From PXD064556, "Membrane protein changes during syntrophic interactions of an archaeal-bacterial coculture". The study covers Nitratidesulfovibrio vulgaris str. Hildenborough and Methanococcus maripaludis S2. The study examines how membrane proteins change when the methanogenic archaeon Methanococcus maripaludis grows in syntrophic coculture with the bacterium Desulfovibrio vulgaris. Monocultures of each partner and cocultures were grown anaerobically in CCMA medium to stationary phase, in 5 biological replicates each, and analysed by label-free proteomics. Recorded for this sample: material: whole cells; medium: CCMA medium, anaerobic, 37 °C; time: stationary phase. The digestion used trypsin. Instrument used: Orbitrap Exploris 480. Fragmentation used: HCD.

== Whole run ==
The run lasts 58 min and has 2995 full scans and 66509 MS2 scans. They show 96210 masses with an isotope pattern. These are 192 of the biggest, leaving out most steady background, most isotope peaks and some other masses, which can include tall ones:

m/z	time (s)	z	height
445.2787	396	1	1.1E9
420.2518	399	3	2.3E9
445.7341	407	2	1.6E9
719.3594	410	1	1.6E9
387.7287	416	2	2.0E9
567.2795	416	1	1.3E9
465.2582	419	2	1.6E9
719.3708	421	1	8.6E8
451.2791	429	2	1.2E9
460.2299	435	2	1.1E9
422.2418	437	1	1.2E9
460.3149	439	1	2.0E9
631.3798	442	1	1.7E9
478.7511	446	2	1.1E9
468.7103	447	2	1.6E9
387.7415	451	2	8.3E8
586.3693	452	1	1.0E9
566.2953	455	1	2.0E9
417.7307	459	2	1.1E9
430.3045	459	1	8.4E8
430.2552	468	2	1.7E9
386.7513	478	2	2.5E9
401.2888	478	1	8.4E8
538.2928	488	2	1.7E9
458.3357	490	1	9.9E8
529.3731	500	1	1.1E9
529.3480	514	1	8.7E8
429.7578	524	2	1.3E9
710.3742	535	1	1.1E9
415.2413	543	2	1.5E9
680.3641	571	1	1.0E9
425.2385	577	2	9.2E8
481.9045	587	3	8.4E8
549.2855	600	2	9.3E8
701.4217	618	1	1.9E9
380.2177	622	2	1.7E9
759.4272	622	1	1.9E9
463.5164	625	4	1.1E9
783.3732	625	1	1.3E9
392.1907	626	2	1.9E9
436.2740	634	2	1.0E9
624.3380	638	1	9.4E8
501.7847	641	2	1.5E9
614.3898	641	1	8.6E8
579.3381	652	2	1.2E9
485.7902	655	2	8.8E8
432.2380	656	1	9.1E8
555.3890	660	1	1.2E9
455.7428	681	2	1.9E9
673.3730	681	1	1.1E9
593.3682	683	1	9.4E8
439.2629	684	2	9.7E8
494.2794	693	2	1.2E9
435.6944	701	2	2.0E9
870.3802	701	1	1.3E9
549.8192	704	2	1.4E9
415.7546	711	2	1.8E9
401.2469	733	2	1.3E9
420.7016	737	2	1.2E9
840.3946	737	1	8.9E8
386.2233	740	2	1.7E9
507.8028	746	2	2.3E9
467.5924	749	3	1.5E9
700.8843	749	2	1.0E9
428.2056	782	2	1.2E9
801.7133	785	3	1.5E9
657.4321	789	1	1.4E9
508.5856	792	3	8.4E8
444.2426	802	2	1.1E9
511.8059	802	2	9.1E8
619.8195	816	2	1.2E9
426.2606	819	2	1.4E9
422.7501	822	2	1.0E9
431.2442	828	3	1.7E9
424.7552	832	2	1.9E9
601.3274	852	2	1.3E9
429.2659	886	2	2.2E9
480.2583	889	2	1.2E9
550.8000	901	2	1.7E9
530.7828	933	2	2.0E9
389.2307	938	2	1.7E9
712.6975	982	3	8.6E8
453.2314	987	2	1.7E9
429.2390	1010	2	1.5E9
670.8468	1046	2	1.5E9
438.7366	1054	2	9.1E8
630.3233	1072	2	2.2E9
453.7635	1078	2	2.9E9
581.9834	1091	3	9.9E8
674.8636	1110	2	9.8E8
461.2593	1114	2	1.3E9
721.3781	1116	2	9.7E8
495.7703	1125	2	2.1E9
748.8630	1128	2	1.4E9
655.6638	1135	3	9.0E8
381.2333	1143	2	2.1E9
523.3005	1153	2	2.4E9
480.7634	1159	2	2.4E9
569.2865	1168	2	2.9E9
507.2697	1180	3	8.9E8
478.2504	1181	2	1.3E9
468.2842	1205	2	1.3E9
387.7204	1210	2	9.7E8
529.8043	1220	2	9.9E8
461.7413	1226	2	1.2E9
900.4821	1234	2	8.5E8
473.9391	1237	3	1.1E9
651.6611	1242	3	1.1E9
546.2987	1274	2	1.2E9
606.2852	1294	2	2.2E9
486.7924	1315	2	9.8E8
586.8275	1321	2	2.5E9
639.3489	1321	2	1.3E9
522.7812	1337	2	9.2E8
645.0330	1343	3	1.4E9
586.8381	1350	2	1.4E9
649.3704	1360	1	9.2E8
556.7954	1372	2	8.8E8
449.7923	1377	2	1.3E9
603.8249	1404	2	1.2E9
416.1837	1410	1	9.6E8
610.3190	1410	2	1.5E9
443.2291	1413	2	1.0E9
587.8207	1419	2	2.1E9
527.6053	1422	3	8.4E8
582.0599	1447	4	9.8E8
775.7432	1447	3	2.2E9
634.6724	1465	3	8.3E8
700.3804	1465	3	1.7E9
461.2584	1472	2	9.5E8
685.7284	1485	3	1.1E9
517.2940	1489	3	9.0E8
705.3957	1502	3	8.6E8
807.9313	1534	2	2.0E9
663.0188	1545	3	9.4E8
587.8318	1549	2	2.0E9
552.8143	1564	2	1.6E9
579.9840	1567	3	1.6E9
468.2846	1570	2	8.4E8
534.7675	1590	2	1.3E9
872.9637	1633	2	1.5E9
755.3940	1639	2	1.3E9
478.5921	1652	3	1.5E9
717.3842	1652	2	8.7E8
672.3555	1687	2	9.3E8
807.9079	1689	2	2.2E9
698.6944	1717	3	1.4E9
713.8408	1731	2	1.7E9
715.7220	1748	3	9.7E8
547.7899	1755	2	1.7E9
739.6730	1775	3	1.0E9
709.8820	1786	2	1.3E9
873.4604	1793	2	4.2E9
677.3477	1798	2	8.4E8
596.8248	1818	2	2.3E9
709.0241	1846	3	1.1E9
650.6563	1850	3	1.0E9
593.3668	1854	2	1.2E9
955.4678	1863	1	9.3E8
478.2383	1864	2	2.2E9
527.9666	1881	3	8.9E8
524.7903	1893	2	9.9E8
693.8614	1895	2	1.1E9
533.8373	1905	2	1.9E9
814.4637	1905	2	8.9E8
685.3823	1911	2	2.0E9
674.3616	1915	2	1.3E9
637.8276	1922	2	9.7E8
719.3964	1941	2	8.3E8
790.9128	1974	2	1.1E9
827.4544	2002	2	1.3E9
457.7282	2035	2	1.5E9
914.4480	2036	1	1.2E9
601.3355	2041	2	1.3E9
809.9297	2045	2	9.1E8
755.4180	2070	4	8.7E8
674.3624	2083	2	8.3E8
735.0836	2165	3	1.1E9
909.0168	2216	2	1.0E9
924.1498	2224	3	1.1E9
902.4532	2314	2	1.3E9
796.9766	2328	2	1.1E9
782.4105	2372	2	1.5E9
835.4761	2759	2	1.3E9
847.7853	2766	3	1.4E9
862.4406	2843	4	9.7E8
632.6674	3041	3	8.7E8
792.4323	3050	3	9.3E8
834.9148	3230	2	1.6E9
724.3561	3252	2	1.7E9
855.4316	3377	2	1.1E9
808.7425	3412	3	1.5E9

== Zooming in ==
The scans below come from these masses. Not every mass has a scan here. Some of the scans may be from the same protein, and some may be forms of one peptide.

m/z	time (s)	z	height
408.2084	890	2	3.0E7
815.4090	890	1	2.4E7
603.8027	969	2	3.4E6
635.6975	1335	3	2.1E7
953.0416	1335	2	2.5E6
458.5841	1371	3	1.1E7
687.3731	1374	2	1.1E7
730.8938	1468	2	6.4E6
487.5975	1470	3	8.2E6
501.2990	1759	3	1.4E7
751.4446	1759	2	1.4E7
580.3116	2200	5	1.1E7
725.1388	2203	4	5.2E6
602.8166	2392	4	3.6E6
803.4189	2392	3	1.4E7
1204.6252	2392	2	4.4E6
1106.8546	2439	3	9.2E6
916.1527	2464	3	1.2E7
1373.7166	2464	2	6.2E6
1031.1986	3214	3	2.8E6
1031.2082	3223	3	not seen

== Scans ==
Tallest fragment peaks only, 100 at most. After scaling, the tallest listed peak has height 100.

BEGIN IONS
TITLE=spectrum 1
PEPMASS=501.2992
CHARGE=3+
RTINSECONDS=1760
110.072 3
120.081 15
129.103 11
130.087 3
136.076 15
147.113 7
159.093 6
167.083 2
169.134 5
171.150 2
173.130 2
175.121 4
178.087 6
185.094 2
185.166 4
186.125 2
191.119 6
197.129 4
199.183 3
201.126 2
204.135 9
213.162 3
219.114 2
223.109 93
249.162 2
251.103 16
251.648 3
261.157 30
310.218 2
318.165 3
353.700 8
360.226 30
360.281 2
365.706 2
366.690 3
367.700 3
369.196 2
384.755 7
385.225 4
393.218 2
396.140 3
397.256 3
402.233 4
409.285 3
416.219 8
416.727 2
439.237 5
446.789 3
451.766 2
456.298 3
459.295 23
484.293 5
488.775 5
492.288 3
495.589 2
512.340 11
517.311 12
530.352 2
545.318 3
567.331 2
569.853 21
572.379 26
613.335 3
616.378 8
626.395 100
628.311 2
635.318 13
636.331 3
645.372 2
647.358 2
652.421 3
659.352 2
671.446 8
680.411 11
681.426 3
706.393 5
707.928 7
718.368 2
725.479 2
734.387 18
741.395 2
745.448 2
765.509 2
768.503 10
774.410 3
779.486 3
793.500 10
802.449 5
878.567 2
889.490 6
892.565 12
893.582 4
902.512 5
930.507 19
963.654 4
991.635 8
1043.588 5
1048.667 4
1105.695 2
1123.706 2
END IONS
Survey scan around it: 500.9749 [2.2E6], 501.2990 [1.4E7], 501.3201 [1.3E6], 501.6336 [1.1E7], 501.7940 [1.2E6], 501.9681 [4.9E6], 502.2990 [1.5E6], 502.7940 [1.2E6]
Possible peptides:
#1 SYLDRVPVIVVGGK: 99%
Protein: Glutamate synthase alpha subunit C-terminal domain-containing protein (DVU_1821, Q72B18, Nitratidesulfovibrio vulgaris)
What each peak is:
  147.11 y(1)
  204.14 y(2)
  261.16 y(3)
  360.23 y(4)
  459.30 y(5)
  572.38 y(6)
  671.45 y(7)
  768.50 y(8)
  384.76 y(8)++
  512.34 y(10)++
  569.85 y(11)++
  626.40 y(12)++
  707.93 y(13)++
  251.10 b(2)
  635.32 b(5)
  318.17 b(5)++
  734.39 b(6)
  367.70 b(6)++
  416.22 b(7)++
  930.51 b(8)
  1043.59 b(9)
  129.10 y(1)-H2O
  130.09 y(1)-NH3
  186.13 y(2)-H2O
  223.11 a(2)
  706.39 a(6)
  902.51 a(8)
  169.13 internal-VP-CO
  185.17 internal-VI-CO
  197.13 internal-VP
  213.16 internal-VI
  409.29 internal-VPVI
  484.29 internal-LDRV
  136.08 Imm-Y

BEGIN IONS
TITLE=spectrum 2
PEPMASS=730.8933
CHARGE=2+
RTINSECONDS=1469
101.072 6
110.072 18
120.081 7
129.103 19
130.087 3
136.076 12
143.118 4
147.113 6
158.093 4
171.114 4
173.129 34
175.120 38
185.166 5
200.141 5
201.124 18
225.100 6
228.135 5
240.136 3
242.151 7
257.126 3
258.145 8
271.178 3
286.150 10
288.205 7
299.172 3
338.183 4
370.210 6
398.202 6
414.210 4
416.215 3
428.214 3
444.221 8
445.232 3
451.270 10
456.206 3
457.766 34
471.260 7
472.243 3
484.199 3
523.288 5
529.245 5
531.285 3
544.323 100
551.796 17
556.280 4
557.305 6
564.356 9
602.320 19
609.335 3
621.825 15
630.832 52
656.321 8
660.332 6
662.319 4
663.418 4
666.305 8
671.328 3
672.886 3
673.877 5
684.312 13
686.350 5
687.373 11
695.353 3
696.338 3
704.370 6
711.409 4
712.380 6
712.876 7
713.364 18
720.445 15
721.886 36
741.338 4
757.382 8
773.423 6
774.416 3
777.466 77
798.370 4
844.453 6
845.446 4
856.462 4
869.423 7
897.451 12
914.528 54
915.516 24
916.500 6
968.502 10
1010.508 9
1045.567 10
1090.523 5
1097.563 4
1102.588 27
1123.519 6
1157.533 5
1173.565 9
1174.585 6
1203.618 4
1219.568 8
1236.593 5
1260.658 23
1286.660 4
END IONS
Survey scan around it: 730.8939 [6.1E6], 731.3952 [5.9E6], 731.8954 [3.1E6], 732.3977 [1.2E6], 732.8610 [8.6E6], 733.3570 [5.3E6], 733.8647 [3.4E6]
Possible peptides:
#1 SLGTGMHGGVIYIR: 99%
Protein: Glutamate synthase alpha subunit C-terminal domain-containing protein (DVU_1821, Q72B18, Nitratidesulfovibrio vulgaris)
What each peak is:
  175.12 y(1)
  288.21 y(2)
  451.27 y(3)
  564.36 y(4)
  663.42 y(5)
  720.45 y(6)
  777.47 y(7)
  914.53 y(8)
  457.77 y(8)++
  1045.57 y(9)
  523.29 y(9)++
  1102.59 y(10)
  551.80 y(10)++
  602.32 y(11)++
  1260.66 y(12)
  630.83 y(12)++
  687.37 y(13)++
  201.12 b(2)
  258.15 b(3)
  416.22 b(5)
  684.31 b(7)
  741.34 b(8)
  798.37 b(9)
  1010.51 b(11)
  1173.57 b(12)
  1286.66 b(13)
  158.09 y(1)-NH3
  271.18 y(2)-NH3
  621.83 y(12)-H2O++
  240.14 b(3)-H2O
  398.20 b(5)-H2O
  529.25 b(6)-H2O
  666.31 b(7)-H2O
  173.13 a(2)
  656.32 a(7)
  721.89 prec-H2O++
  143.12 internal-LG-CO
  171.11 internal-LG
  110.07 Imm-H
  136.08 Imm-Y

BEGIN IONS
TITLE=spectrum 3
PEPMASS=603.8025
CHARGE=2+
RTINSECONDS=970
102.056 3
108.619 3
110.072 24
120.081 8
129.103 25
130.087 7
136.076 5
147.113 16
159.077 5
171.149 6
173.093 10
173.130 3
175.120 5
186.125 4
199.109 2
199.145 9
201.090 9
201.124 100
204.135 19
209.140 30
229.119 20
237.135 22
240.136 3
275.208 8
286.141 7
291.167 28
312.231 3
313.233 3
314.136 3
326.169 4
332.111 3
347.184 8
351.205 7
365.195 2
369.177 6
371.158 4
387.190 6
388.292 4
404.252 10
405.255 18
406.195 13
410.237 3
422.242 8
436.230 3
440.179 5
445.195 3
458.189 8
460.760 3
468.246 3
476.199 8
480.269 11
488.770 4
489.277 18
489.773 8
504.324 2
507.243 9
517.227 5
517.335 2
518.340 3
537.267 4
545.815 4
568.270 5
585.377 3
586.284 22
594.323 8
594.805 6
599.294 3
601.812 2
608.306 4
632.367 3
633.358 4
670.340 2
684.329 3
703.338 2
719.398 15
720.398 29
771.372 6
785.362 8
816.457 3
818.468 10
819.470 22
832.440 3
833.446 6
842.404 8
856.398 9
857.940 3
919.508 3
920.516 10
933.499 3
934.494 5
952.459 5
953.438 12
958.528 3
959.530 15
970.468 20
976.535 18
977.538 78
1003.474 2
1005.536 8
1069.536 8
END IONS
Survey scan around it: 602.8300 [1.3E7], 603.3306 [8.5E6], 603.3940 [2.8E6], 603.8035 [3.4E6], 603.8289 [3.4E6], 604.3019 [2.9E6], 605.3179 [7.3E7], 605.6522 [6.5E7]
Possible peptides:
#1 HVQAYADAFGK: 99%
Protein: Glutamate synthase alpha subunit C-terminal domain-containing protein (DVU_1821, Q72B18, Nitratidesulfovibrio vulgaris)
What each peak is:
  147.11 y(1)
  204.14 y(2)
  351.21 y(3)
  422.24 y(4)
  537.27 y(5)
  608.31 y(6)
  771.37 y(7)
  842.40 y(8)
  970.47 y(9)
  1069.54 y(10)
  237.14 b(2)
  365.20 b(3)
  436.23 b(4)
  599.29 b(5)
  670.34 b(6)
  785.36 b(7)
  856.40 b(8)
  1003.47 b(9)
  129.10 y(1)-H2O
  130.09 y(1)-NH3
  186.13 y(2)-H2O
  952.46 y(9)-H2O
  953.44 y(9)-NH3
  347.18 b(3)-H2O
  209.14 a(2)
  110.07 Imm-H
  120.08 Imm-F
  136.08 Imm-Y
Looks chimeric with: DIGTVSDEIKK [z=2] - b(2) 229.12, y(2) 275.21, b(3) 286.14, b(4) 387.19, y(3) 388.29, y(4) 517.34, y(5) 632.37, y(6) 719.40, y(7) 818.47, y(8) 919.51, y(9) 976.54

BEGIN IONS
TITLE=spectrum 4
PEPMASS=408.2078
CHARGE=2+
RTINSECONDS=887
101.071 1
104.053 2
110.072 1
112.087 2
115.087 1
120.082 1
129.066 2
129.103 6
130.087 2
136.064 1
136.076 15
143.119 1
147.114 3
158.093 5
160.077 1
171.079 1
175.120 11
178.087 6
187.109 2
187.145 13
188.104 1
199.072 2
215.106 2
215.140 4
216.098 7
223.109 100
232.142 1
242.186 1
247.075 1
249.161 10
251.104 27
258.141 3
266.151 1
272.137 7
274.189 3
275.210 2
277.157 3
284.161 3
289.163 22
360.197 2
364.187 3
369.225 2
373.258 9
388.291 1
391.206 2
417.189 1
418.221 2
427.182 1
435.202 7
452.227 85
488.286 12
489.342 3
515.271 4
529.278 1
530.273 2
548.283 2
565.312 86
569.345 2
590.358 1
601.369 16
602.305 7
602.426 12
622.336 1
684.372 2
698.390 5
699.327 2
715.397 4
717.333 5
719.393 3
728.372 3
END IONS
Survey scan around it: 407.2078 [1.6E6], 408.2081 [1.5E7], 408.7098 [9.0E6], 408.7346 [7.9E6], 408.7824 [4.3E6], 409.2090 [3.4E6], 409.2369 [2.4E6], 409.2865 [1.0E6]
Possible peptides:
#1 SYIYGGR: 99%
Protein: Peptidase, M23/M37 family (DVU_1851, Q72AY9, Nitratidesulfovibrio vulgaris)
What each peak is:
  175.12 y(1)
  232.14 y(2)
  289.16 y(3)
  452.23 y(4)
  565.31 y(5)
  728.37 y(6)
  251.10 b(2)
  364.19 b(3)
  158.09 y(1)-NH3
  272.14 y(3)-NH3
  435.20 y(4)-NH3
  548.28 y(5)-NH3
  223.11 a(2)
  249.16 internal-YI-CO
  277.16 internal-YI
  112.09 Imm-R-NH3
  136.08 Imm-Y

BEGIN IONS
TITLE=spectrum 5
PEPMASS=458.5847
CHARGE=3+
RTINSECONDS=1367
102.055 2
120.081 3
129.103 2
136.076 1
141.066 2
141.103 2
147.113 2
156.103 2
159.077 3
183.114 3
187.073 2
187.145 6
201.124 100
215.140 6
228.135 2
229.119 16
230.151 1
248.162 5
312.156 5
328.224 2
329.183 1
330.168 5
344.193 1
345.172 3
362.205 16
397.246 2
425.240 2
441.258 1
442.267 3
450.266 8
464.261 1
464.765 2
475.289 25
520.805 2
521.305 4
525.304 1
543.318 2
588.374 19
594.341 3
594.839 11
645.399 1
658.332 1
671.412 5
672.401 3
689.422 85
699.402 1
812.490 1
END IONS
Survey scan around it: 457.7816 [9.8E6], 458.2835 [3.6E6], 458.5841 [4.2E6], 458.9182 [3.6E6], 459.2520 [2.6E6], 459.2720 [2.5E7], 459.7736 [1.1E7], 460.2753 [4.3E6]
Possible peptides:
#1 GEFLRLPNSANR: 90%
Protein: Peptidase, M23/M37 family (DVU_1851, Q72AY9, Nitratidesulfovibrio vulgaris)
What each peak is:
  658.33 y(6)
  520.81 y(9)++
  594.34 y(10)++
  187.07 b(2)
  464.26 b(8)++
  159.08 a(2)
  102.06 Imm-E
  120.08 Imm-F
Looks chimeric with: DITLINTK [z=2] - y(1) 147.11, b(2) 229.12, y(2) 248.16, b(3) 330.17, y(3) 362.21, y(4) 475.29, y(5) 588.37, y(6) 689.42

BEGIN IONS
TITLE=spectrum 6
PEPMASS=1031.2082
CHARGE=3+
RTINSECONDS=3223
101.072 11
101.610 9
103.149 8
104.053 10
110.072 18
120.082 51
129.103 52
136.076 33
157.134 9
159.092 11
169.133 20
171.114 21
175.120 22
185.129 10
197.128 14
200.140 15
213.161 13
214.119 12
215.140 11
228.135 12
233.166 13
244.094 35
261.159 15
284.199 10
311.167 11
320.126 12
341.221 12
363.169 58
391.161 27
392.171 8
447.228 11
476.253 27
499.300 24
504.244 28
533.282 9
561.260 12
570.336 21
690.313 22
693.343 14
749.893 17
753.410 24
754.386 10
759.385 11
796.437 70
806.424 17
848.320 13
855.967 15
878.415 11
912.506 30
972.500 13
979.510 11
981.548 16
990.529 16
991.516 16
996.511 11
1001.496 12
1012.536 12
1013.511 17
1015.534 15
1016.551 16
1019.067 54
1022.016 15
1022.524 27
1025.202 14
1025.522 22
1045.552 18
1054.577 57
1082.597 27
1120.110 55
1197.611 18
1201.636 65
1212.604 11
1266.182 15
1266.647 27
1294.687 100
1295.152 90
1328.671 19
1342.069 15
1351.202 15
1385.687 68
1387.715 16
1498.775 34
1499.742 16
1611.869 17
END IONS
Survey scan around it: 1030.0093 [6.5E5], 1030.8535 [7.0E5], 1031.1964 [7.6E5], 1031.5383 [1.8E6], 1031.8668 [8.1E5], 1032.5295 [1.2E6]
Possible peptides:
#1 AGDFLGEYMAGGVIVLLGMDTGKPEAPVAGR: 90%
Protein: Glutamate synthase alpha subunit C-terminal domain-containing protein (DVU_1821, Q72B18, Nitratidesulfovibrio vulgaris)
What each peak is:
  175.12 y(1)
  499.30 y(5)
  570.34 y(6)
  796.44 y(8)
  981.55 y(10)
  1082.60 y(11)
  1197.61 y(12)
  1328.67 y(13)
  1385.69 y(14)
  693.34 y(14)++
  1498.78 y(15)
  749.89 y(15)++
  1611.87 y(16)
  806.42 y(16)++
  855.97 y(17)++
  912.51 y(18)++
  1019.07 y(21)++
  1054.58 y(22)++
  1120.11 y(23)++
  1201.64 y(24)++
  1294.69 y(26)++
  1351.20 y(27)++
  244.09 b(3)
  391.16 b(4)
  504.24 b(5)
  561.26 b(6)
  690.31 b(7)
  533.28 y(11)-NH3++
  101.07 a(2)
  363.17 a(4)
  476.25 a(5)
  1025.20 prec-H2O+++
  1025.52 prec-NH3+++
  169.13 internal-PV-CO
  171.11 internal-LG
  197.13 internal-PV
  213.16 internal-VI
  214.12 internal-GGV
  228.14 internal-VAG
  233.17 internal-FL-CO
  261.16 internal-FL
  284.20 internal-LLG
  320.13 internal-GDF
  447.23 internal-FLGE
  104.05 Imm-M
  120.08 Imm-F
  136.08 Imm-Y

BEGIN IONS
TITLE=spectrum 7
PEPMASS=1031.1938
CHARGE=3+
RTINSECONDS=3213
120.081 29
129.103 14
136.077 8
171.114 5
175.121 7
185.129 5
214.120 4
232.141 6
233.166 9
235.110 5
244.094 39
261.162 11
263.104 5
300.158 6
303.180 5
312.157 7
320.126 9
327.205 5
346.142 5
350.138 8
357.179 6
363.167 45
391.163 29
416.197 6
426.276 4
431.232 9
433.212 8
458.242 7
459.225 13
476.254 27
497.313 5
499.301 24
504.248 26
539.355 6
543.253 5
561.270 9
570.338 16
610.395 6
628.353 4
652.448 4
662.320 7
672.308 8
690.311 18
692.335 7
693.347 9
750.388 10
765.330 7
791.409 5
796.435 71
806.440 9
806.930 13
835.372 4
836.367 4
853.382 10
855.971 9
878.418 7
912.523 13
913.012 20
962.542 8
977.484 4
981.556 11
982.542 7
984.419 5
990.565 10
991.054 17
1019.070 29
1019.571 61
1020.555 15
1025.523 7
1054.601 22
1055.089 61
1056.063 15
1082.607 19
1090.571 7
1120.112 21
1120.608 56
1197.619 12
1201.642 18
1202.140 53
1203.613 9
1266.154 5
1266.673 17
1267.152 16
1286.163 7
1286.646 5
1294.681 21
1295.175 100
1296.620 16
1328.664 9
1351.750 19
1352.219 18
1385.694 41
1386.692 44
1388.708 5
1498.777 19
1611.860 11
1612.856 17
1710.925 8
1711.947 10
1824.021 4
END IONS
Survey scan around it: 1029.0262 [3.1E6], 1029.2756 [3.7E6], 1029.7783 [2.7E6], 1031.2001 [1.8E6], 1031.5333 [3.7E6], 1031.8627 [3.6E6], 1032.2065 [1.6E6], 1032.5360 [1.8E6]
The same precursor as scan 6 and at about the same time. Recurring here: that scan's y(16), y(16)++, y(17)++, y(18)++, y(21)++, y(23)++, y(24)++ and y(26)++.
Possible peptides:
#1 AGDFLGEYMAGGVIVLLGMDTGKPEAPVAGR: 99%
Protein: Glutamate synthase alpha subunit C-terminal domain-containing protein (DVU_1821, Q72B18, Nitratidesulfovibrio vulgaris)
What each peak is:
  175.12 y(1)
  232.14 y(2)
  303.18 y(3)
  499.30 y(5)
  570.34 y(6)
  796.44 y(8)
  981.56 y(10)
  1082.61 y(11)
  1197.62 y(12)
  1328.66 y(13)
  1385.69 y(14)
  693.35 y(14)++
  1498.78 y(15)
  1611.86 y(16)
  806.44 y(16)++
  1710.93 y(17)
  855.97 y(17)++
  1824.02 y(18)
  912.52 y(18)++
  990.57 y(20)++
  1019.07 y(21)++
  1054.60 y(22)++
  1120.11 y(23)++
  1201.64 y(24)++
  1266.15 y(25)++
  1294.68 y(26)++
  244.09 b(3)
  391.16 b(4)
  504.25 b(5)
  561.27 b(6)
  690.31 b(7)
  853.38 b(8)
  984.42 b(9)
  1286.16 y(26)-NH3++
  543.25 b(6)-H2O
  672.31 b(7)-H2O
  835.37 b(8)-H2O
  1386.69 b(28)-NH3++
  363.17 a(4)
  476.25 a(5)
  662.32 a(7)
  1025.52 prec-NH3+++
  171.11 internal-LG
  214.12 internal-GGV
  233.17 internal-FL-CO
  235.11 internal-DF-CO
  261.16 internal-FL
  263.10 internal-DF
  300.16 internal-LGE
  320.13 internal-GDF
  327.21 internal-GGVI
  350.14 internal-GEY
  433.21 internal-GDFL
  120.08 Imm-F
  136.08 Imm-Y
  1019.57 y(21)++ isotope
  1120.61 y(23)++ isotope
  1612.86 y(16) isotope

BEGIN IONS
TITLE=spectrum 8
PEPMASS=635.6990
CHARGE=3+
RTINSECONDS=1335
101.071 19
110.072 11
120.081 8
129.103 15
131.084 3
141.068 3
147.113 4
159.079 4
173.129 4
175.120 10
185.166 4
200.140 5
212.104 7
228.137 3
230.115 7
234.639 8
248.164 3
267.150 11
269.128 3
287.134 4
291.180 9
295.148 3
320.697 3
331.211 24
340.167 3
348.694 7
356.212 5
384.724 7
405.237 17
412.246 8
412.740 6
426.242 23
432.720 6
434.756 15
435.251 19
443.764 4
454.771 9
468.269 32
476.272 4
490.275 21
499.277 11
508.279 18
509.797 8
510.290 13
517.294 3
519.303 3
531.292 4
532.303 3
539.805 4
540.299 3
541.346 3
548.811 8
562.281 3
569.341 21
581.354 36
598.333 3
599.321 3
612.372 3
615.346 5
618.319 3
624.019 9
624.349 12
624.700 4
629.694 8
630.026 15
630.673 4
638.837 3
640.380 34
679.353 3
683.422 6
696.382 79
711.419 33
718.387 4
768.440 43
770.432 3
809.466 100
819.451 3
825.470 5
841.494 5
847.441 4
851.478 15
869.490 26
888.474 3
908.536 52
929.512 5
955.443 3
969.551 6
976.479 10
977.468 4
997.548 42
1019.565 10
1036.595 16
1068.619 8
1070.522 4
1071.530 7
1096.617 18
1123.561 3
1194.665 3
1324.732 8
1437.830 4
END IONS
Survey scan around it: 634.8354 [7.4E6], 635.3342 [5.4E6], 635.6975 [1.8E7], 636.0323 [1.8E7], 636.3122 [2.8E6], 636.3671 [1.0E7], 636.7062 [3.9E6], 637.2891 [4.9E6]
Possible peptides:
#1 IREAVAAGTQVIDLHGVR: 99%
Protein: Glutamate synthase alpha subunit C-terminal domain-containing protein (DVU_1821, Q72B18, Nitratidesulfovibrio vulgaris)
What each peak is:
  175.12 y(1)
  331.21 y(3)
  468.27 y(4)
  234.64 y(4)++
  581.35 y(5)
  291.18 y(5)++
  696.38 y(6)
  348.69 y(6)++
  809.47 y(7)
  405.24 y(7)++
  908.54 y(8)
  454.77 y(8)++
  1036.60 y(9)
  1194.67 y(11)
  569.34 b(5)
  640.38 b(6)
  320.70 b(6)++
  711.42 b(7)
  356.21 b(7)++
  768.44 b(8)
  384.72 b(8)++
  869.49 b(9)
  435.25 b(9)++
  997.55 b(10)
  499.28 b(10)++
  1096.62 b(11)
  548.81 b(11)++
  1324.73 b(13)
  679.35 y(6)-NH3
  1019.57 y(9)-NH3
  509.80 y(9)-H2O++
  510.29 y(9)-NH3++
  624.35 y(12)-H2O++
  851.48 b(9)-H2O
  426.24 b(9)-H2O++
  490.28 b(10)-H2O++
  539.81 b(11)-H2O++
  540.30 b(11)-NH3++
  541.35 a(5)
  683.42 a(7)
  841.49 a(9)
  969.55 a(10)
  1068.62 a(11)
  629.69 prec-H2O+++
  630.03 prec-NH3+++
  131.08 internal-GT-CO
  141.07 internal-GT-H2O
  159.08 internal-GT
  200.14 internal-QV-CO
  212.10 internal-TQ-H2O
  228.14 internal-QV
  230.12 internal-TQ
  269.13 internal-GTQ-H2O
  287.13 internal-GTQ
  101.07 Imm-Q
  110.07 Imm-H

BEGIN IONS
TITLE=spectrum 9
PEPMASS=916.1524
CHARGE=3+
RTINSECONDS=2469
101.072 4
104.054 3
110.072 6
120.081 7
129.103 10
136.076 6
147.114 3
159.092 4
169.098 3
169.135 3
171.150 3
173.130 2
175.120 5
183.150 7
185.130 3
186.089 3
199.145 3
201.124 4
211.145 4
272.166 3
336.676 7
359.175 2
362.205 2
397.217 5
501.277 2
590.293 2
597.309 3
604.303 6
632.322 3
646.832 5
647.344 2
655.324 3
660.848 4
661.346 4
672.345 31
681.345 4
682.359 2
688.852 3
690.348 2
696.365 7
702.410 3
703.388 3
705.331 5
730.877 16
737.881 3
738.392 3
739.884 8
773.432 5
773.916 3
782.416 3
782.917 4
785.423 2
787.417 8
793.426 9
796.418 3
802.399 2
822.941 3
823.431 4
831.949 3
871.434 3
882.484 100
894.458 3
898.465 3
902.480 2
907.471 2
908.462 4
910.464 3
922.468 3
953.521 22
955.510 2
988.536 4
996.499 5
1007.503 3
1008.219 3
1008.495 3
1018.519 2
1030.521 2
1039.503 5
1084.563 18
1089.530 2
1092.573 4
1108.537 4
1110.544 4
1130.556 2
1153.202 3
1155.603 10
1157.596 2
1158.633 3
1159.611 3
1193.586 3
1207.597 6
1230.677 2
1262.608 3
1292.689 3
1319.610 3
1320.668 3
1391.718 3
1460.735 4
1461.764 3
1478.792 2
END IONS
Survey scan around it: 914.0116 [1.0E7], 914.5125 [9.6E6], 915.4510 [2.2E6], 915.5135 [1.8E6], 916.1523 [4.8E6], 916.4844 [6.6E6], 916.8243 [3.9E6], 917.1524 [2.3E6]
Possible peptides:
#1 VVDEQTHLGLDLASLAMAPIPAANSGR: 99%
Protein: Peptidase, M23/M37 family (DVU_1851, Q72AY9, Nitratidesulfovibrio vulgaris)
What each peak is:
  175.12 y(1)
  672.35 y(7)
  336.68 y(7)++
  785.42 y(8)
  882.48 y(9)
  953.52 y(10)
  1084.56 y(11)
  1155.60 y(12)
  199.15 b(2)
  922.47 b(8)
  1092.57 b(10)
  1207.60 b(11)
  604.30 b(11)++
  1320.67 b(12)
  660.85 b(12)++
  1391.72 b(13)
  696.37 b(13)++
  739.88 b(14)++
  796.42 b(15)++
  831.95 b(16)++
  1157.60 b(23)++
  655.32 y(7)-NH3
  1460.74 b(14)-H2O
  730.88 b(14)-H2O++
  787.42 b(15)-H2O++
  822.94 b(16)-H2O++
  823.43 b(16)-NH3++
  171.15 a(2)
  1292.69 a(12)
  910.46 prec-NH3+++
  169.10 internal-AP
  173.13 internal-SL-CO
  183.15 internal-PI-CO
  185.13 internal-LA
  186.09 internal-AN
  201.12 internal-SL
  211.15 internal-PI
  101.07 Imm-Q
  104.05 Imm-M
  110.07 Imm-H
  661.35 b(12)++ isotope

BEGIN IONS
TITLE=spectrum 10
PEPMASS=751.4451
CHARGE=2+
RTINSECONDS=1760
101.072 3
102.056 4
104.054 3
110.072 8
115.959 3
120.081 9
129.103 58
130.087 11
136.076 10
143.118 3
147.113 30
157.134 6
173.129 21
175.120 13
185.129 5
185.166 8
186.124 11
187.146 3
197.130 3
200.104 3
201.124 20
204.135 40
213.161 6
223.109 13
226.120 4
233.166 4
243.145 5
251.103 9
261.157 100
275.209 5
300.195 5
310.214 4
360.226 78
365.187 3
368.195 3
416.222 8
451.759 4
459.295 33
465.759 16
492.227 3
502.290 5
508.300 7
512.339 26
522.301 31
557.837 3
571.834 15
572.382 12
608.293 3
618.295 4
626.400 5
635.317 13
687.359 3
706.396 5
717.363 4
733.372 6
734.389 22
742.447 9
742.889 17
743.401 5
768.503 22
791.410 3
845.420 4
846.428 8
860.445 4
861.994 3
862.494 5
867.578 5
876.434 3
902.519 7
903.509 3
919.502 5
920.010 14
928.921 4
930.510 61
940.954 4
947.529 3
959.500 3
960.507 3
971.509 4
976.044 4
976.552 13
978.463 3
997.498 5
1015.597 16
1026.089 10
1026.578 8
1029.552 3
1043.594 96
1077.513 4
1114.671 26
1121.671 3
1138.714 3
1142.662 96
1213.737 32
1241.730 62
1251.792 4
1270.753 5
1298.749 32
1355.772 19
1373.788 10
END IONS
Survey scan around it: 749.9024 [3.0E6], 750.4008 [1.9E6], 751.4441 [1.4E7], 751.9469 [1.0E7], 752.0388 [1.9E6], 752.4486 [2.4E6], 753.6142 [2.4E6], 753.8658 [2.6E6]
Same neutral mass as scan 1, at another charge and at about the same time. Shared peaks include that scan's y(2), y(3), y(4), y(5), y(6), y(8), y(10)++ and y(12)++.
Possible peptides:
#1 SYLDRVPVIVVGGK: 99%
Protein: Glutamate synthase alpha subunit C-terminal domain-containing protein (DVU_1821, Q72B18, Nitratidesulfovibrio vulgaris)
What each peak is:
  147.11 y(1)
  204.14 y(2)
  261.16 y(3)
  360.23 y(4)
  459.30 y(5)
  572.38 y(6)
  768.50 y(8)
  867.58 y(9)
  512.34 y(10)++
  1251.79 y(12)
  626.40 y(12)++
  251.10 b(2)
  635.32 b(5)
  734.39 b(6)
  416.22 b(7)++
  930.51 b(8)
  465.76 b(8)++
  1043.59 b(9)
  522.30 b(9)++
  1142.66 b(10)
  571.83 b(10)++
  1241.73 b(11)
  1298.75 b(12)
  1355.77 b(13)
  129.10 y(1)-H2O
  130.09 y(1)-NH3
  186.12 y(2)-H2O
  243.15 y(3)-H2O
  1121.67 y(11)-NH3
  618.30 b(5)-NH3
  717.36 b(6)-NH3
  223.11 a(2)
  706.40 a(6)
  902.52 a(8)
  1015.60 a(9)
  1114.67 a(10)
  1213.74 a(11)
  1270.75 a(12)
  185.17 internal-VI-CO
  197.13 internal-VP
  213.16 internal-VI
  310.21 internal-PVI
  136.08 Imm-Y

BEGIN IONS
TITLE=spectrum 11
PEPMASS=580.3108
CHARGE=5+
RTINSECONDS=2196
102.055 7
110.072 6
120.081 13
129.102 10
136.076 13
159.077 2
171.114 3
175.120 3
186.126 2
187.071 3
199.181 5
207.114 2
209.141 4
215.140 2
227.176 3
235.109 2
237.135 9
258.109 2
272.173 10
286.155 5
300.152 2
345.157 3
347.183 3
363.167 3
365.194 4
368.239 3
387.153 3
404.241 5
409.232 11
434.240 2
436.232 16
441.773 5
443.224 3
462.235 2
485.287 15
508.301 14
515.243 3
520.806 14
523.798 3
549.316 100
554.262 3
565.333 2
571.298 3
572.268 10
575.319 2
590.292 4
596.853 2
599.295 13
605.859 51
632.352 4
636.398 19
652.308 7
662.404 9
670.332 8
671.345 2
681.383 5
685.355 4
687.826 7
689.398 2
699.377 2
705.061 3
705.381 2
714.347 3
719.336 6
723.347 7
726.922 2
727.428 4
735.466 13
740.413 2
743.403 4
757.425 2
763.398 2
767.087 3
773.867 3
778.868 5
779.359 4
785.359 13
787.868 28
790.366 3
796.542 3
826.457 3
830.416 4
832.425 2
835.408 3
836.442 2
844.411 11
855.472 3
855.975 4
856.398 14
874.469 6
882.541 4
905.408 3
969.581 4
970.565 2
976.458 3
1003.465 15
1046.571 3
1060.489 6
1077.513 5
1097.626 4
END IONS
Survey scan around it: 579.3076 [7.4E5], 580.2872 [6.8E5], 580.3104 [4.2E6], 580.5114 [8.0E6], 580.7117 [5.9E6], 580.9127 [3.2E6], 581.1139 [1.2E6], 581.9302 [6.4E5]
Compared with scan 3, this peptide measures about 1690.93 Da heavier. Shared peaks include that scan's b(2), b(3), b(4), b(5), b(6), b(7), b(8) and b(9).
Possible peptides:
#1 HVQAYADAFGKDAAEILGASFVKVHPR: 99%
Protein: Glutamate synthase alpha subunit C-terminal domain-containing protein (DVU_1821, Q72B18, Nitratidesulfovibrio vulgaris)
What each peak is:
  175.12 y(1)
  272.17 y(2)
  409.23 y(3)
  508.30 y(4)
  636.40 y(5)
  735.47 y(6)
  368.24 y(6)++
  882.54 y(7)
  441.77 y(7)++
  485.29 y(8)++
  520.81 y(9)++
  1097.63 y(10)
  549.32 y(10)++
  605.86 y(11)++
  404.24 y(11)+++
  662.40 y(12)++
  726.92 y(13)++
  855.47 y(16)++
  632.35 y(18)+++
  681.38 y(19)+++
  705.06 y(20)+++
  743.40 y(21)+++
  767.09 y(22)+++
  237.14 b(2)
  365.19 b(3)
  436.23 b(4)
  599.30 b(5)
  300.15 b(5)++
  670.33 b(6)
  785.36 b(7)
  856.40 b(8)
  1003.47 b(9)
  1060.49 b(10)
  652.31 b(12)++
  687.83 b(13)++
  723.35 b(14)++
  787.87 b(15)++
  844.41 b(16)++
  596.85 y(11)-H2O++
  347.18 b(3)-H2O
  714.35 b(14)-H2O++
  778.87 b(15)-H2O++
  779.36 b(15)-NH3++
  835.41 b(16)-H2O++
  209.14 a(2)
  571.30 a(5)
  159.08 internal-AS
  171.11 internal-LG
  186.13 internal-GK
  187.07 internal-AD
  199.18 internal-IL-CO
  207.11 internal-AY-CO
  227.18 internal-IL
  235.11 internal-AY
  258.11 internal-ADA
  363.17 internal-QAY
  387.15 internal-DAAE
  462.24 internal-VQAY
  102.06 Imm-E
  110.07 Imm-H
  120.08 Imm-F
  136.08 Imm-Y
  727.43 y(13)++ isotope
  855.98 y(16)++ isotope

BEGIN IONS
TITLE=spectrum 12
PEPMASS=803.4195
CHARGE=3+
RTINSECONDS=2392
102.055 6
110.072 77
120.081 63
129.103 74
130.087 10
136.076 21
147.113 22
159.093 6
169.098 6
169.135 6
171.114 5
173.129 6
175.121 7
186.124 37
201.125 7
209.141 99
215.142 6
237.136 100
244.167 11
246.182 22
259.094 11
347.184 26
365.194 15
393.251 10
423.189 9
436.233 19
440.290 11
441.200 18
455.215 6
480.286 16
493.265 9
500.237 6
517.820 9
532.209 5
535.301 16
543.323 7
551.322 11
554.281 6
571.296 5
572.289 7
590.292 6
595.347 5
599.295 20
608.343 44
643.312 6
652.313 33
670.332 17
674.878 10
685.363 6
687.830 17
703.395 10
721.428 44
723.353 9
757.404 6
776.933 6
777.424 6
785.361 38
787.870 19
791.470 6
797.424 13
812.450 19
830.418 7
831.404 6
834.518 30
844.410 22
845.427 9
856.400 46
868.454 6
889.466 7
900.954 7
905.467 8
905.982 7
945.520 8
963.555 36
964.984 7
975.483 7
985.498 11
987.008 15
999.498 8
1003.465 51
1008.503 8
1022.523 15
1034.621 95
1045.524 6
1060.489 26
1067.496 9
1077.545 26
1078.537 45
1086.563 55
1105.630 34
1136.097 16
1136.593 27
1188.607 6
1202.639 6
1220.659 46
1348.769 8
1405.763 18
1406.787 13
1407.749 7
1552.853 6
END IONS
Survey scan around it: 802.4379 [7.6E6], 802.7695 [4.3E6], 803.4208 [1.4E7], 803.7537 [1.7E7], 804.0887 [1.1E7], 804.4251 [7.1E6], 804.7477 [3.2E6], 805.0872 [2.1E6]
Relative to scan 11, this peptide measures about 489.28 Da lighter. Shared peaks include that scan's b(8), b(9), b(10), b(12)++, b(13)++, b(14)++, b(15)++ and b(16)++. Shifted by that mass: scan 11's y(5) to 147.11 (y(1) here), y(6) to 246.18 (y(2) here), y(7) to 393.25 (y(3) here), y(10) to 608.34 (y(6) here).
Possible peptides:
#1 HVQAYADAFGKDAAEILGASFVK: 99%
Protein: Glutamate synthase alpha subunit C-terminal domain-containing protein (DVU_1821, Q72B18, Nitratidesulfovibrio vulgaris)
What each peak is:
  147.11 y(1)
  246.18 y(2)
  393.25 y(3)
  480.29 y(4)
  551.32 y(5)
  608.34 y(6)
  721.43 y(7)
  834.52 y(8)
  963.56 y(9)
  1105.63 y(11)
  1220.66 y(12)
  1348.77 y(13)
  674.88 y(13)++
  1405.76 y(14)
  703.40 y(14)++
  1552.85 y(15)
  776.93 y(15)++
  812.45 y(16)++
  905.47 y(18)++
  987.01 y(19)++
  1022.52 y(20)++
  1086.56 y(21)++
  1136.10 y(22)++
  237.14 b(2)
  365.19 b(3)
  436.23 b(4)
  599.30 b(5)
  670.33 b(6)
  785.36 b(7)
  856.40 b(8)
  1003.47 b(9)
  1060.49 b(10)
  652.31 b(12)++
  687.83 b(13)++
  723.35 b(14)++
  787.87 b(15)++
  844.41 b(16)++
  900.95 b(17)++
  964.98 b(19)++
  1008.50 b(20)++
  129.10 y(1)-H2O
  130.09 y(1)-NH3
  1202.64 y(12)-H2O
  1077.55 y(21)-H2O++
  347.18 b(3)-H2O
  643.31 b(12)-H2O++
  999.50 b(20)-H2O++
  209.14 a(2)
  797.42 prec-H2O+++
  171.11 internal-LG
  186.12 internal-GK
  102.06 Imm-E
  110.07 Imm-H
  120.08 Imm-F
  136.08 Imm-Y
  1136.59 y(22)++ isotope

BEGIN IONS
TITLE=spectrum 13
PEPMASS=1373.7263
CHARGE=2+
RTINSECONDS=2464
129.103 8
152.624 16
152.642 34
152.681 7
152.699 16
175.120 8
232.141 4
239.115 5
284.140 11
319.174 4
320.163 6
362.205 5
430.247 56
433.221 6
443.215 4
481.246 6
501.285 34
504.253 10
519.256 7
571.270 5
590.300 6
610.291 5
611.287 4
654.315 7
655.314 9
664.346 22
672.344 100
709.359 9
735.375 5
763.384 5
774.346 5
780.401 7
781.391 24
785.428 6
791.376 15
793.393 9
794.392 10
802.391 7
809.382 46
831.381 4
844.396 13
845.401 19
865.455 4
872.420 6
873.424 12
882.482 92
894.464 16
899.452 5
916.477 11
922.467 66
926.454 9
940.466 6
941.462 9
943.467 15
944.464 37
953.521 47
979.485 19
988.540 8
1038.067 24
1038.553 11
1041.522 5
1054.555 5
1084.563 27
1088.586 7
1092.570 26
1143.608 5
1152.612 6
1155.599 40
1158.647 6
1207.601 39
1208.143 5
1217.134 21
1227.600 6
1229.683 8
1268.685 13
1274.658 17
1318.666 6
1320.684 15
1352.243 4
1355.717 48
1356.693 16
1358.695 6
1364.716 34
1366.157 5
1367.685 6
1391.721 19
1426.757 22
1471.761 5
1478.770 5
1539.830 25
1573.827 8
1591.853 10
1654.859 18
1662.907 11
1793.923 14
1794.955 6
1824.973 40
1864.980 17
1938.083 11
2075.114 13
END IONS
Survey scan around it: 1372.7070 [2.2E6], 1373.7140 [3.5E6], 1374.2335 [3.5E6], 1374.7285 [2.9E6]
The same neutral mass as scan 9, in a different charge state and at about the same time. Recurring here: that scan's b(13), y(1), y(7), y(8), y(9), y(10), y(11) and y(12).
Possible peptides:
#1 VVDEQTHLGLDLASLAMAPIPAANSGR: 99%
Protein: Peptidase, M23/M37 family (DVU_1851, Q72AY9, Nitratidesulfovibrio vulgaris)
What each peak is:
  175.12 y(1)
  232.14 y(2)
  319.17 y(3)
  433.22 y(4)
  504.25 y(5)
  672.34 y(7)
  785.43 y(8)
  882.48 y(9)
  953.52 y(10)
  1084.56 y(11)
  1155.60 y(12)
  1268.69 y(13)
  1355.72 y(14)
  1426.76 y(15)
  1539.83 y(16)
  1654.86 y(17)
  1824.97 y(19)
  1938.08 y(20)
  1038.07 y(21)++
  1088.59 y(22)++
  1152.61 y(23)++
  1217.13 y(24)++
  1274.66 y(25)++
  443.22 b(4)
  571.27 b(5)
  809.38 b(7)
  922.47 b(8)
  979.49 b(9)
  1092.57 b(10)
  1207.60 b(11)
  1320.68 b(12)
  1391.72 b(13)
  1478.77 b(14)
  1591.85 b(15)
  1793.92 b(17)
  1864.98 b(18)
  2075.11 b(20)
  655.31 y(7)-NH3
  865.46 y(9)-NH3
  1143.61 y(23)-H2O++
  1208.14 y(24)-H2O++
  654.32 b(6)-H2O
  791.38 b(7)-H2O
  1573.83 b(15)-H2O
  781.39 a(7)
  1364.72 prec-H2O++
  239.12 internal-TH
Looks chimeric with: AAAAYAALSGDDGGAGVVAGISQAGALVASGK [z=2] - y(4) 362.21, b(6) 519.26, b(7) 590.30, y(11) 988.54, y(13) 1158.65, y(14) 1229.68

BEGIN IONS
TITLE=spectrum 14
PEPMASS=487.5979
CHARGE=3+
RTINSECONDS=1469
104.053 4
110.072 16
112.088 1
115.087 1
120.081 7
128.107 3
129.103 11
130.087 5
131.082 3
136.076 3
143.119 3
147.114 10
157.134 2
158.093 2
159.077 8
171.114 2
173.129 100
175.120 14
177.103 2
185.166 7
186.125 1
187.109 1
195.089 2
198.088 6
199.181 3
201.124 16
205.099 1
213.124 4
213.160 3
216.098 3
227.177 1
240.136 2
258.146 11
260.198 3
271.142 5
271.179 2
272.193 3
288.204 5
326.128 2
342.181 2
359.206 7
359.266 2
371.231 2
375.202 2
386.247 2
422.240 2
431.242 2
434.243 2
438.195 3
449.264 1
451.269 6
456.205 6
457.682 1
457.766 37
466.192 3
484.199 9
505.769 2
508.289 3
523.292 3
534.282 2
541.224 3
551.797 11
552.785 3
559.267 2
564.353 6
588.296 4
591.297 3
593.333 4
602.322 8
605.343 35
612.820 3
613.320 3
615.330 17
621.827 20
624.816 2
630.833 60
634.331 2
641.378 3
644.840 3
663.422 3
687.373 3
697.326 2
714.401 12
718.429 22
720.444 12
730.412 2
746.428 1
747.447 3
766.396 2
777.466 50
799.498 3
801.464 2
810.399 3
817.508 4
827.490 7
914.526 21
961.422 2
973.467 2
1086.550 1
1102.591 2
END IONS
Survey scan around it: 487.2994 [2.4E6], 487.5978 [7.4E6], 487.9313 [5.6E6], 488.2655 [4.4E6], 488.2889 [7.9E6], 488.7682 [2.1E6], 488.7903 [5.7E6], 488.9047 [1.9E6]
The same neutral mass as scan 2, at another charge and at about the same time. Recurring here: that scan's y(8), y(8)++, y(9)++, y(10), y(10)++, y(11)++, y(12)++ and y(13)++.
Possible peptides:
#1 SLGTGMHGGVIYIR: 99%
Protein: Glutamate synthase alpha subunit C-terminal domain-containing protein (DVU_1821, Q72B18, Nitratidesulfovibrio vulgaris)
What each peak is:
  175.12 y(1)
  288.20 y(2)
  451.27 y(3)
  564.35 y(4)
  663.42 y(5)
  720.44 y(6)
  777.47 y(7)
  914.53 y(8)
  457.77 y(8)++
  523.29 y(9)++
  1102.59 y(10)
  551.80 y(10)++
  602.32 y(11)++
  630.83 y(12)++
  687.37 y(13)++
  201.12 b(2)
  258.15 b(3)
  158.09 y(1)-NH3
  271.18 y(2)-NH3
  434.24 y(3)-NH3
  621.83 y(12)-H2O++
  240.14 b(3)-H2O
  173.13 a(2)
  131.08 internal-GT-CO
  143.12 internal-LG-CO
  159.08 internal-GT
  171.11 internal-LG
  185.17 internal-VI-CO
  195.09 internal-HG
  198.09 internal-GTG-H2O
  213.16 internal-VI
  216.10 internal-GTG
  326.13 internal-GMH
  104.05 Imm-M
  110.07 Imm-H
  112.09 Imm-R-NH3
  136.08 Imm-Y

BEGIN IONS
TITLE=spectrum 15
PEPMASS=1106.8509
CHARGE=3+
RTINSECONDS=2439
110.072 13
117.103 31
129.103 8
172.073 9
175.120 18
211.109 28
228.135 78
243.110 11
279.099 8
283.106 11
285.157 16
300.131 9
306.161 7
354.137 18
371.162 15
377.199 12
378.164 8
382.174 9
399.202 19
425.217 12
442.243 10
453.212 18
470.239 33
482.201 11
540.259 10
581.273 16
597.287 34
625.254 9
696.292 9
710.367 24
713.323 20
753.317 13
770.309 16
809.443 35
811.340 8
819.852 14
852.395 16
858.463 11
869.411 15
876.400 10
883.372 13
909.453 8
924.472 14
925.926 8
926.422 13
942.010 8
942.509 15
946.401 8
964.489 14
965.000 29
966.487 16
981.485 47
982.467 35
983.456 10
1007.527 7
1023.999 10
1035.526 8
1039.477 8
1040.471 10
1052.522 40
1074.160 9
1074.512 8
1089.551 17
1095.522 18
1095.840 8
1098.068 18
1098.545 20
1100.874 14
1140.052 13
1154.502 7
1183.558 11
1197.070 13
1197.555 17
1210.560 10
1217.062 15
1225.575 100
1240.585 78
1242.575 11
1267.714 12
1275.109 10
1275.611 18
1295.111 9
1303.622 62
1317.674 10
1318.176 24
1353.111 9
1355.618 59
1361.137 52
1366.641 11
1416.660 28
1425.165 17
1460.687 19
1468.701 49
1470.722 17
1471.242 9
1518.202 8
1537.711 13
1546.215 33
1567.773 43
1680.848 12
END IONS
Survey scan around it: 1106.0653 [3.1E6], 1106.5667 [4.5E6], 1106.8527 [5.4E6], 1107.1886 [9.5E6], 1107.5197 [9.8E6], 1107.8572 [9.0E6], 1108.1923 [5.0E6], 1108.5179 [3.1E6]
Possible peptides:
#1 VQGNAQDGVGNTMDGGHIVIDGMAGDVLGYAMR: 98%
Protein: Glutamate synthase alpha subunit C-terminal domain-containing protein (DVU_1821, Q72B18, Nitratidesulfovibrio vulgaris)
What each peak is:
  175.12 y(1)
  306.16 y(2)
  377.20 y(3)
  540.26 y(4)
  597.29 y(5)
  710.37 y(6)
  809.44 y(7)
  924.47 y(8)
  981.49 y(9)
  1052.52 y(10)
  1183.56 y(11)
  1240.59 y(12)
  1355.62 y(13)
  1468.70 y(14)
  1567.77 y(15)
  1680.85 y(16)
  909.45 y(17)++
  966.49 y(19)++
  1024.00 y(20)++
  1140.05 y(22)++
  1197.07 y(23)++
  1225.58 y(24)++
  1275.11 y(25)++
  1303.62 y(26)++
  1361.14 y(27)++
  1425.17 y(28)++
  1460.69 y(29)++
  1546.22 y(31)++
  228.14 b(2)
  285.16 b(3)
  399.20 b(4)
  470.24 b(5)
  713.32 b(7)
  869.41 b(9)
  926.42 b(10)
  1040.47 b(11)
  819.85 b(17)++
  876.40 b(18)++
  925.93 b(19)++
  982.47 b(20)++
  1217.06 y(24)-NH3++
  1295.11 y(26)-NH3++
  1416.66 y(28)-NH3++
  1537.71 y(31)-NH3++
  211.11 b(2)-NH3
  382.17 b(4)-NH3
  453.21 b(5)-NH3
  581.27 b(6)-NH3
  696.29 b(7)-NH3
  753.32 b(8)-NH3
  852.40 b(9)-NH3
  811.34 b(17)-NH3++
  1353.11 b(28)-NH3++
  442.24 a(5)
  172.07 internal-GN
  243.11 internal-GNA
  300.13 internal-QGN
  110.07 Imm-H
  1275.61 y(25)++ isotope

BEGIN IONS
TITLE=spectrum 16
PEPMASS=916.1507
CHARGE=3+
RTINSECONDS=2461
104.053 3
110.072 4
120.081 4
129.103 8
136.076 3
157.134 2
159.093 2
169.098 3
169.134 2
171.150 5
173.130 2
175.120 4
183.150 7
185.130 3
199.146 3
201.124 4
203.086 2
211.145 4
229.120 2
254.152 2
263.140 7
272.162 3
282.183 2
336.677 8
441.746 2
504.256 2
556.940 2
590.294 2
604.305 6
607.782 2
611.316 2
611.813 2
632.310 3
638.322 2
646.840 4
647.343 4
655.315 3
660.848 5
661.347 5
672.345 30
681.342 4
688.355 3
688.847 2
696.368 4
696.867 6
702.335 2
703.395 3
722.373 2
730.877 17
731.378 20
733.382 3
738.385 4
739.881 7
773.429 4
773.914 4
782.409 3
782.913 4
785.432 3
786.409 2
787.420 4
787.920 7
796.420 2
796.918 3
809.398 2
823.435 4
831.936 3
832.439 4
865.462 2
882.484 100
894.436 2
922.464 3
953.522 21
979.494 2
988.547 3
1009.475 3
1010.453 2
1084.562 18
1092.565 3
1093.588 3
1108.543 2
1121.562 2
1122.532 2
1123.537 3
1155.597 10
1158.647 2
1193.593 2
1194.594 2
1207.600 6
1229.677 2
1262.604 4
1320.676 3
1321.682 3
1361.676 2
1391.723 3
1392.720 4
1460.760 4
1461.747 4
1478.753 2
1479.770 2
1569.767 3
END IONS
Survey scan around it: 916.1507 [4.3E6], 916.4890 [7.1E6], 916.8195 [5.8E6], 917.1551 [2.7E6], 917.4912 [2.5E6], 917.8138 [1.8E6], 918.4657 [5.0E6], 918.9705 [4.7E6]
Same precursor as scan 9 and at about the same time. Shared peaks include that scan's y(1), y(7), y(7)++, y(8), y(9), y(10), y(11) and y(12).
Possible peptides:
#1 VVDEQTHLGLDLASLAMAPIPAANSGR: 99%
Protein: Peptidase, M23/M37 family (DVU_1851, Q72AY9, Nitratidesulfovibrio vulgaris)
What each peak is:
  175.12 y(1)
  504.26 y(5)
  672.35 y(7)
  336.68 y(7)++
  785.43 y(8)
  882.48 y(9)
  441.75 y(9)++
  953.52 y(10)
  1084.56 y(11)
  1155.60 y(12)
  199.15 b(2)
  922.46 b(8)
  979.49 b(9)
  1092.57 b(10)
  1207.60 b(11)
  604.31 b(11)++
  1320.68 b(12)
  660.85 b(12)++
  1391.72 b(13)
  696.37 b(13)++
  1478.75 b(14)
  739.88 b(14)++
  796.42 b(15)++
  831.94 b(16)++
  655.32 y(7)-NH3
  865.46 y(9)-NH3
  1460.76 b(14)-H2O
  1461.75 b(14)-NH3
  730.88 b(14)-H2O++
  731.38 b(14)-NH3++
  787.42 b(15)-H2O++
  787.92 b(15)-NH3++
  823.44 b(16)-NH3++
  171.15 a(2)
  157.13 internal-LA-CO
  169.10 internal-AP
  173.13 internal-SL-CO
  183.15 internal-PI-CO
  185.13 internal-LA
  201.12 internal-SL
  203.09 internal-AM
  211.15 internal-PI
  229.12 internal-LD
  254.15 internal-LAS-H2O
  272.16 internal-LAS
  282.18 internal-API
  104.05 Imm-M
  110.07 Imm-H
  661.35 b(12)++ isotope
  696.87 b(13)++ isotope
  796.92 b(15)++ isotope
  832.44 b(16)++ isotope
  1321.68 b(12) isotope
  1392.72 b(13) isotope

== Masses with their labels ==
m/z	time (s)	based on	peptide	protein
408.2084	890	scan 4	SYIYGGR	Peptidase, M23/M37 family (Q72AY9)
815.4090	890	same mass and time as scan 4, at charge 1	SYIYGGR	Peptidase, M23/M37 family (Q72AY9)
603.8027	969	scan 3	HVQAYADAFGK	Glutamate synthase alpha subunit C-terminal domain-containing protein (Q72B18)
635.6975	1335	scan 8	IREAVAAGTQVIDLHGVR	Glutamate synthase alpha subunit C-terminal domain-containing protein (Q72B18)
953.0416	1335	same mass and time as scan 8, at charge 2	IREAVAAGTQVIDLHGVR	Glutamate synthase alpha subunit C-terminal domain-containing protein (Q72B18)
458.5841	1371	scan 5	GEFLRLPNSANR	Peptidase, M23/M37 family (Q72AY9)
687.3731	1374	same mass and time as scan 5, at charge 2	GEFLRLPNSANR	Peptidase, M23/M37 family (Q72AY9)
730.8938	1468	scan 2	SLGTGMHGGVIYIR	Glutamate synthase alpha subunit C-terminal domain-containing protein (Q72B18)
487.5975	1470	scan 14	SLGTGMHGGVIYIR	Glutamate synthase alpha subunit C-terminal domain-containing protein (Q72B18)
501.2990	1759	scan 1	SYLDRVPVIVVGGK	Glutamate synthase alpha subunit C-terminal domain-containing protein (Q72B18)
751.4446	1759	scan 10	SYLDRVPVIVVGGK	Glutamate synthase alpha subunit C-terminal domain-containing protein (Q72B18)
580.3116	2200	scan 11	HVQAYADAFGKDAAEILGASFVKVHPR	Glutamate synthase alpha subunit C-terminal domain-containing protein (Q72B18)
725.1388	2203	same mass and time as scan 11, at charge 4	HVQAYADAFGKDAAEILGASFVKVHPR	Glutamate synthase alpha subunit C-terminal domain-containing protein (Q72B18)
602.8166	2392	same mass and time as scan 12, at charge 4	HVQAYADAFGKDAAEILGASFVK	Glutamate synthase alpha subunit C-terminal domain-containing protein (Q72B18)
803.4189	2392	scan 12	HVQAYADAFGKDAAEILGASFVK	Glutamate synthase alpha subunit C-terminal domain-containing protein (Q72B18)
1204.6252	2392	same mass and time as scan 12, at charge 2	HVQAYADAFGKDAAEILGASFVK	Glutamate synthase alpha subunit C-terminal domain-containing protein (Q72B18)
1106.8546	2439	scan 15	VQGNAQDGVGNTMDGGHIVIDGMAGDVLGYAMR	Glutamate synthase alpha subunit C-terminal domain-containing protein (Q72B18)
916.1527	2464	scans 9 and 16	VVDEQTHLGLDLASLAMAPIPAANSGR	Peptidase, M23/M37 family (Q72AY9)
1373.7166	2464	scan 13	VVDEQTHLGLDLASLAMAPIPAANSGR	Peptidase, M23/M37 family (Q72AY9)
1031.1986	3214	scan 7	AGDFLGEYMAGGVIVLLGMDTGKPEAPVAGR	Glutamate synthase alpha subunit C-terminal domain-containing protein (Q72B18)
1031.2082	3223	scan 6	AGDFLGEYMAGGVIVLLGMDTGKPEAPVAGR	Glutamate synthase alpha subunit C-terminal domain-containing protein (Q72B18)

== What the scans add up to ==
- Scans 1, 2, 3, 6, 7, 8, 10, 11, 12, 14 and 15: 8 peptides of Glutamate synthase alpha subunit C-terminal domain-containing protein (DVU_1821, Q72B18, Nitratidesulfovibrio vulgaris). These scans cover residues 21-38, 74-106, 126-184 and 212-238 of its 251 residues.
- Scans 4, 5, 9, 13 and 16: 3 peptides of Peptidase, M23/M37 family (DVU_1851, Q72AY9, Nitratidesulfovibrio vulgaris). These scans cover residues 293-304 and 312-345 of its 440 residues.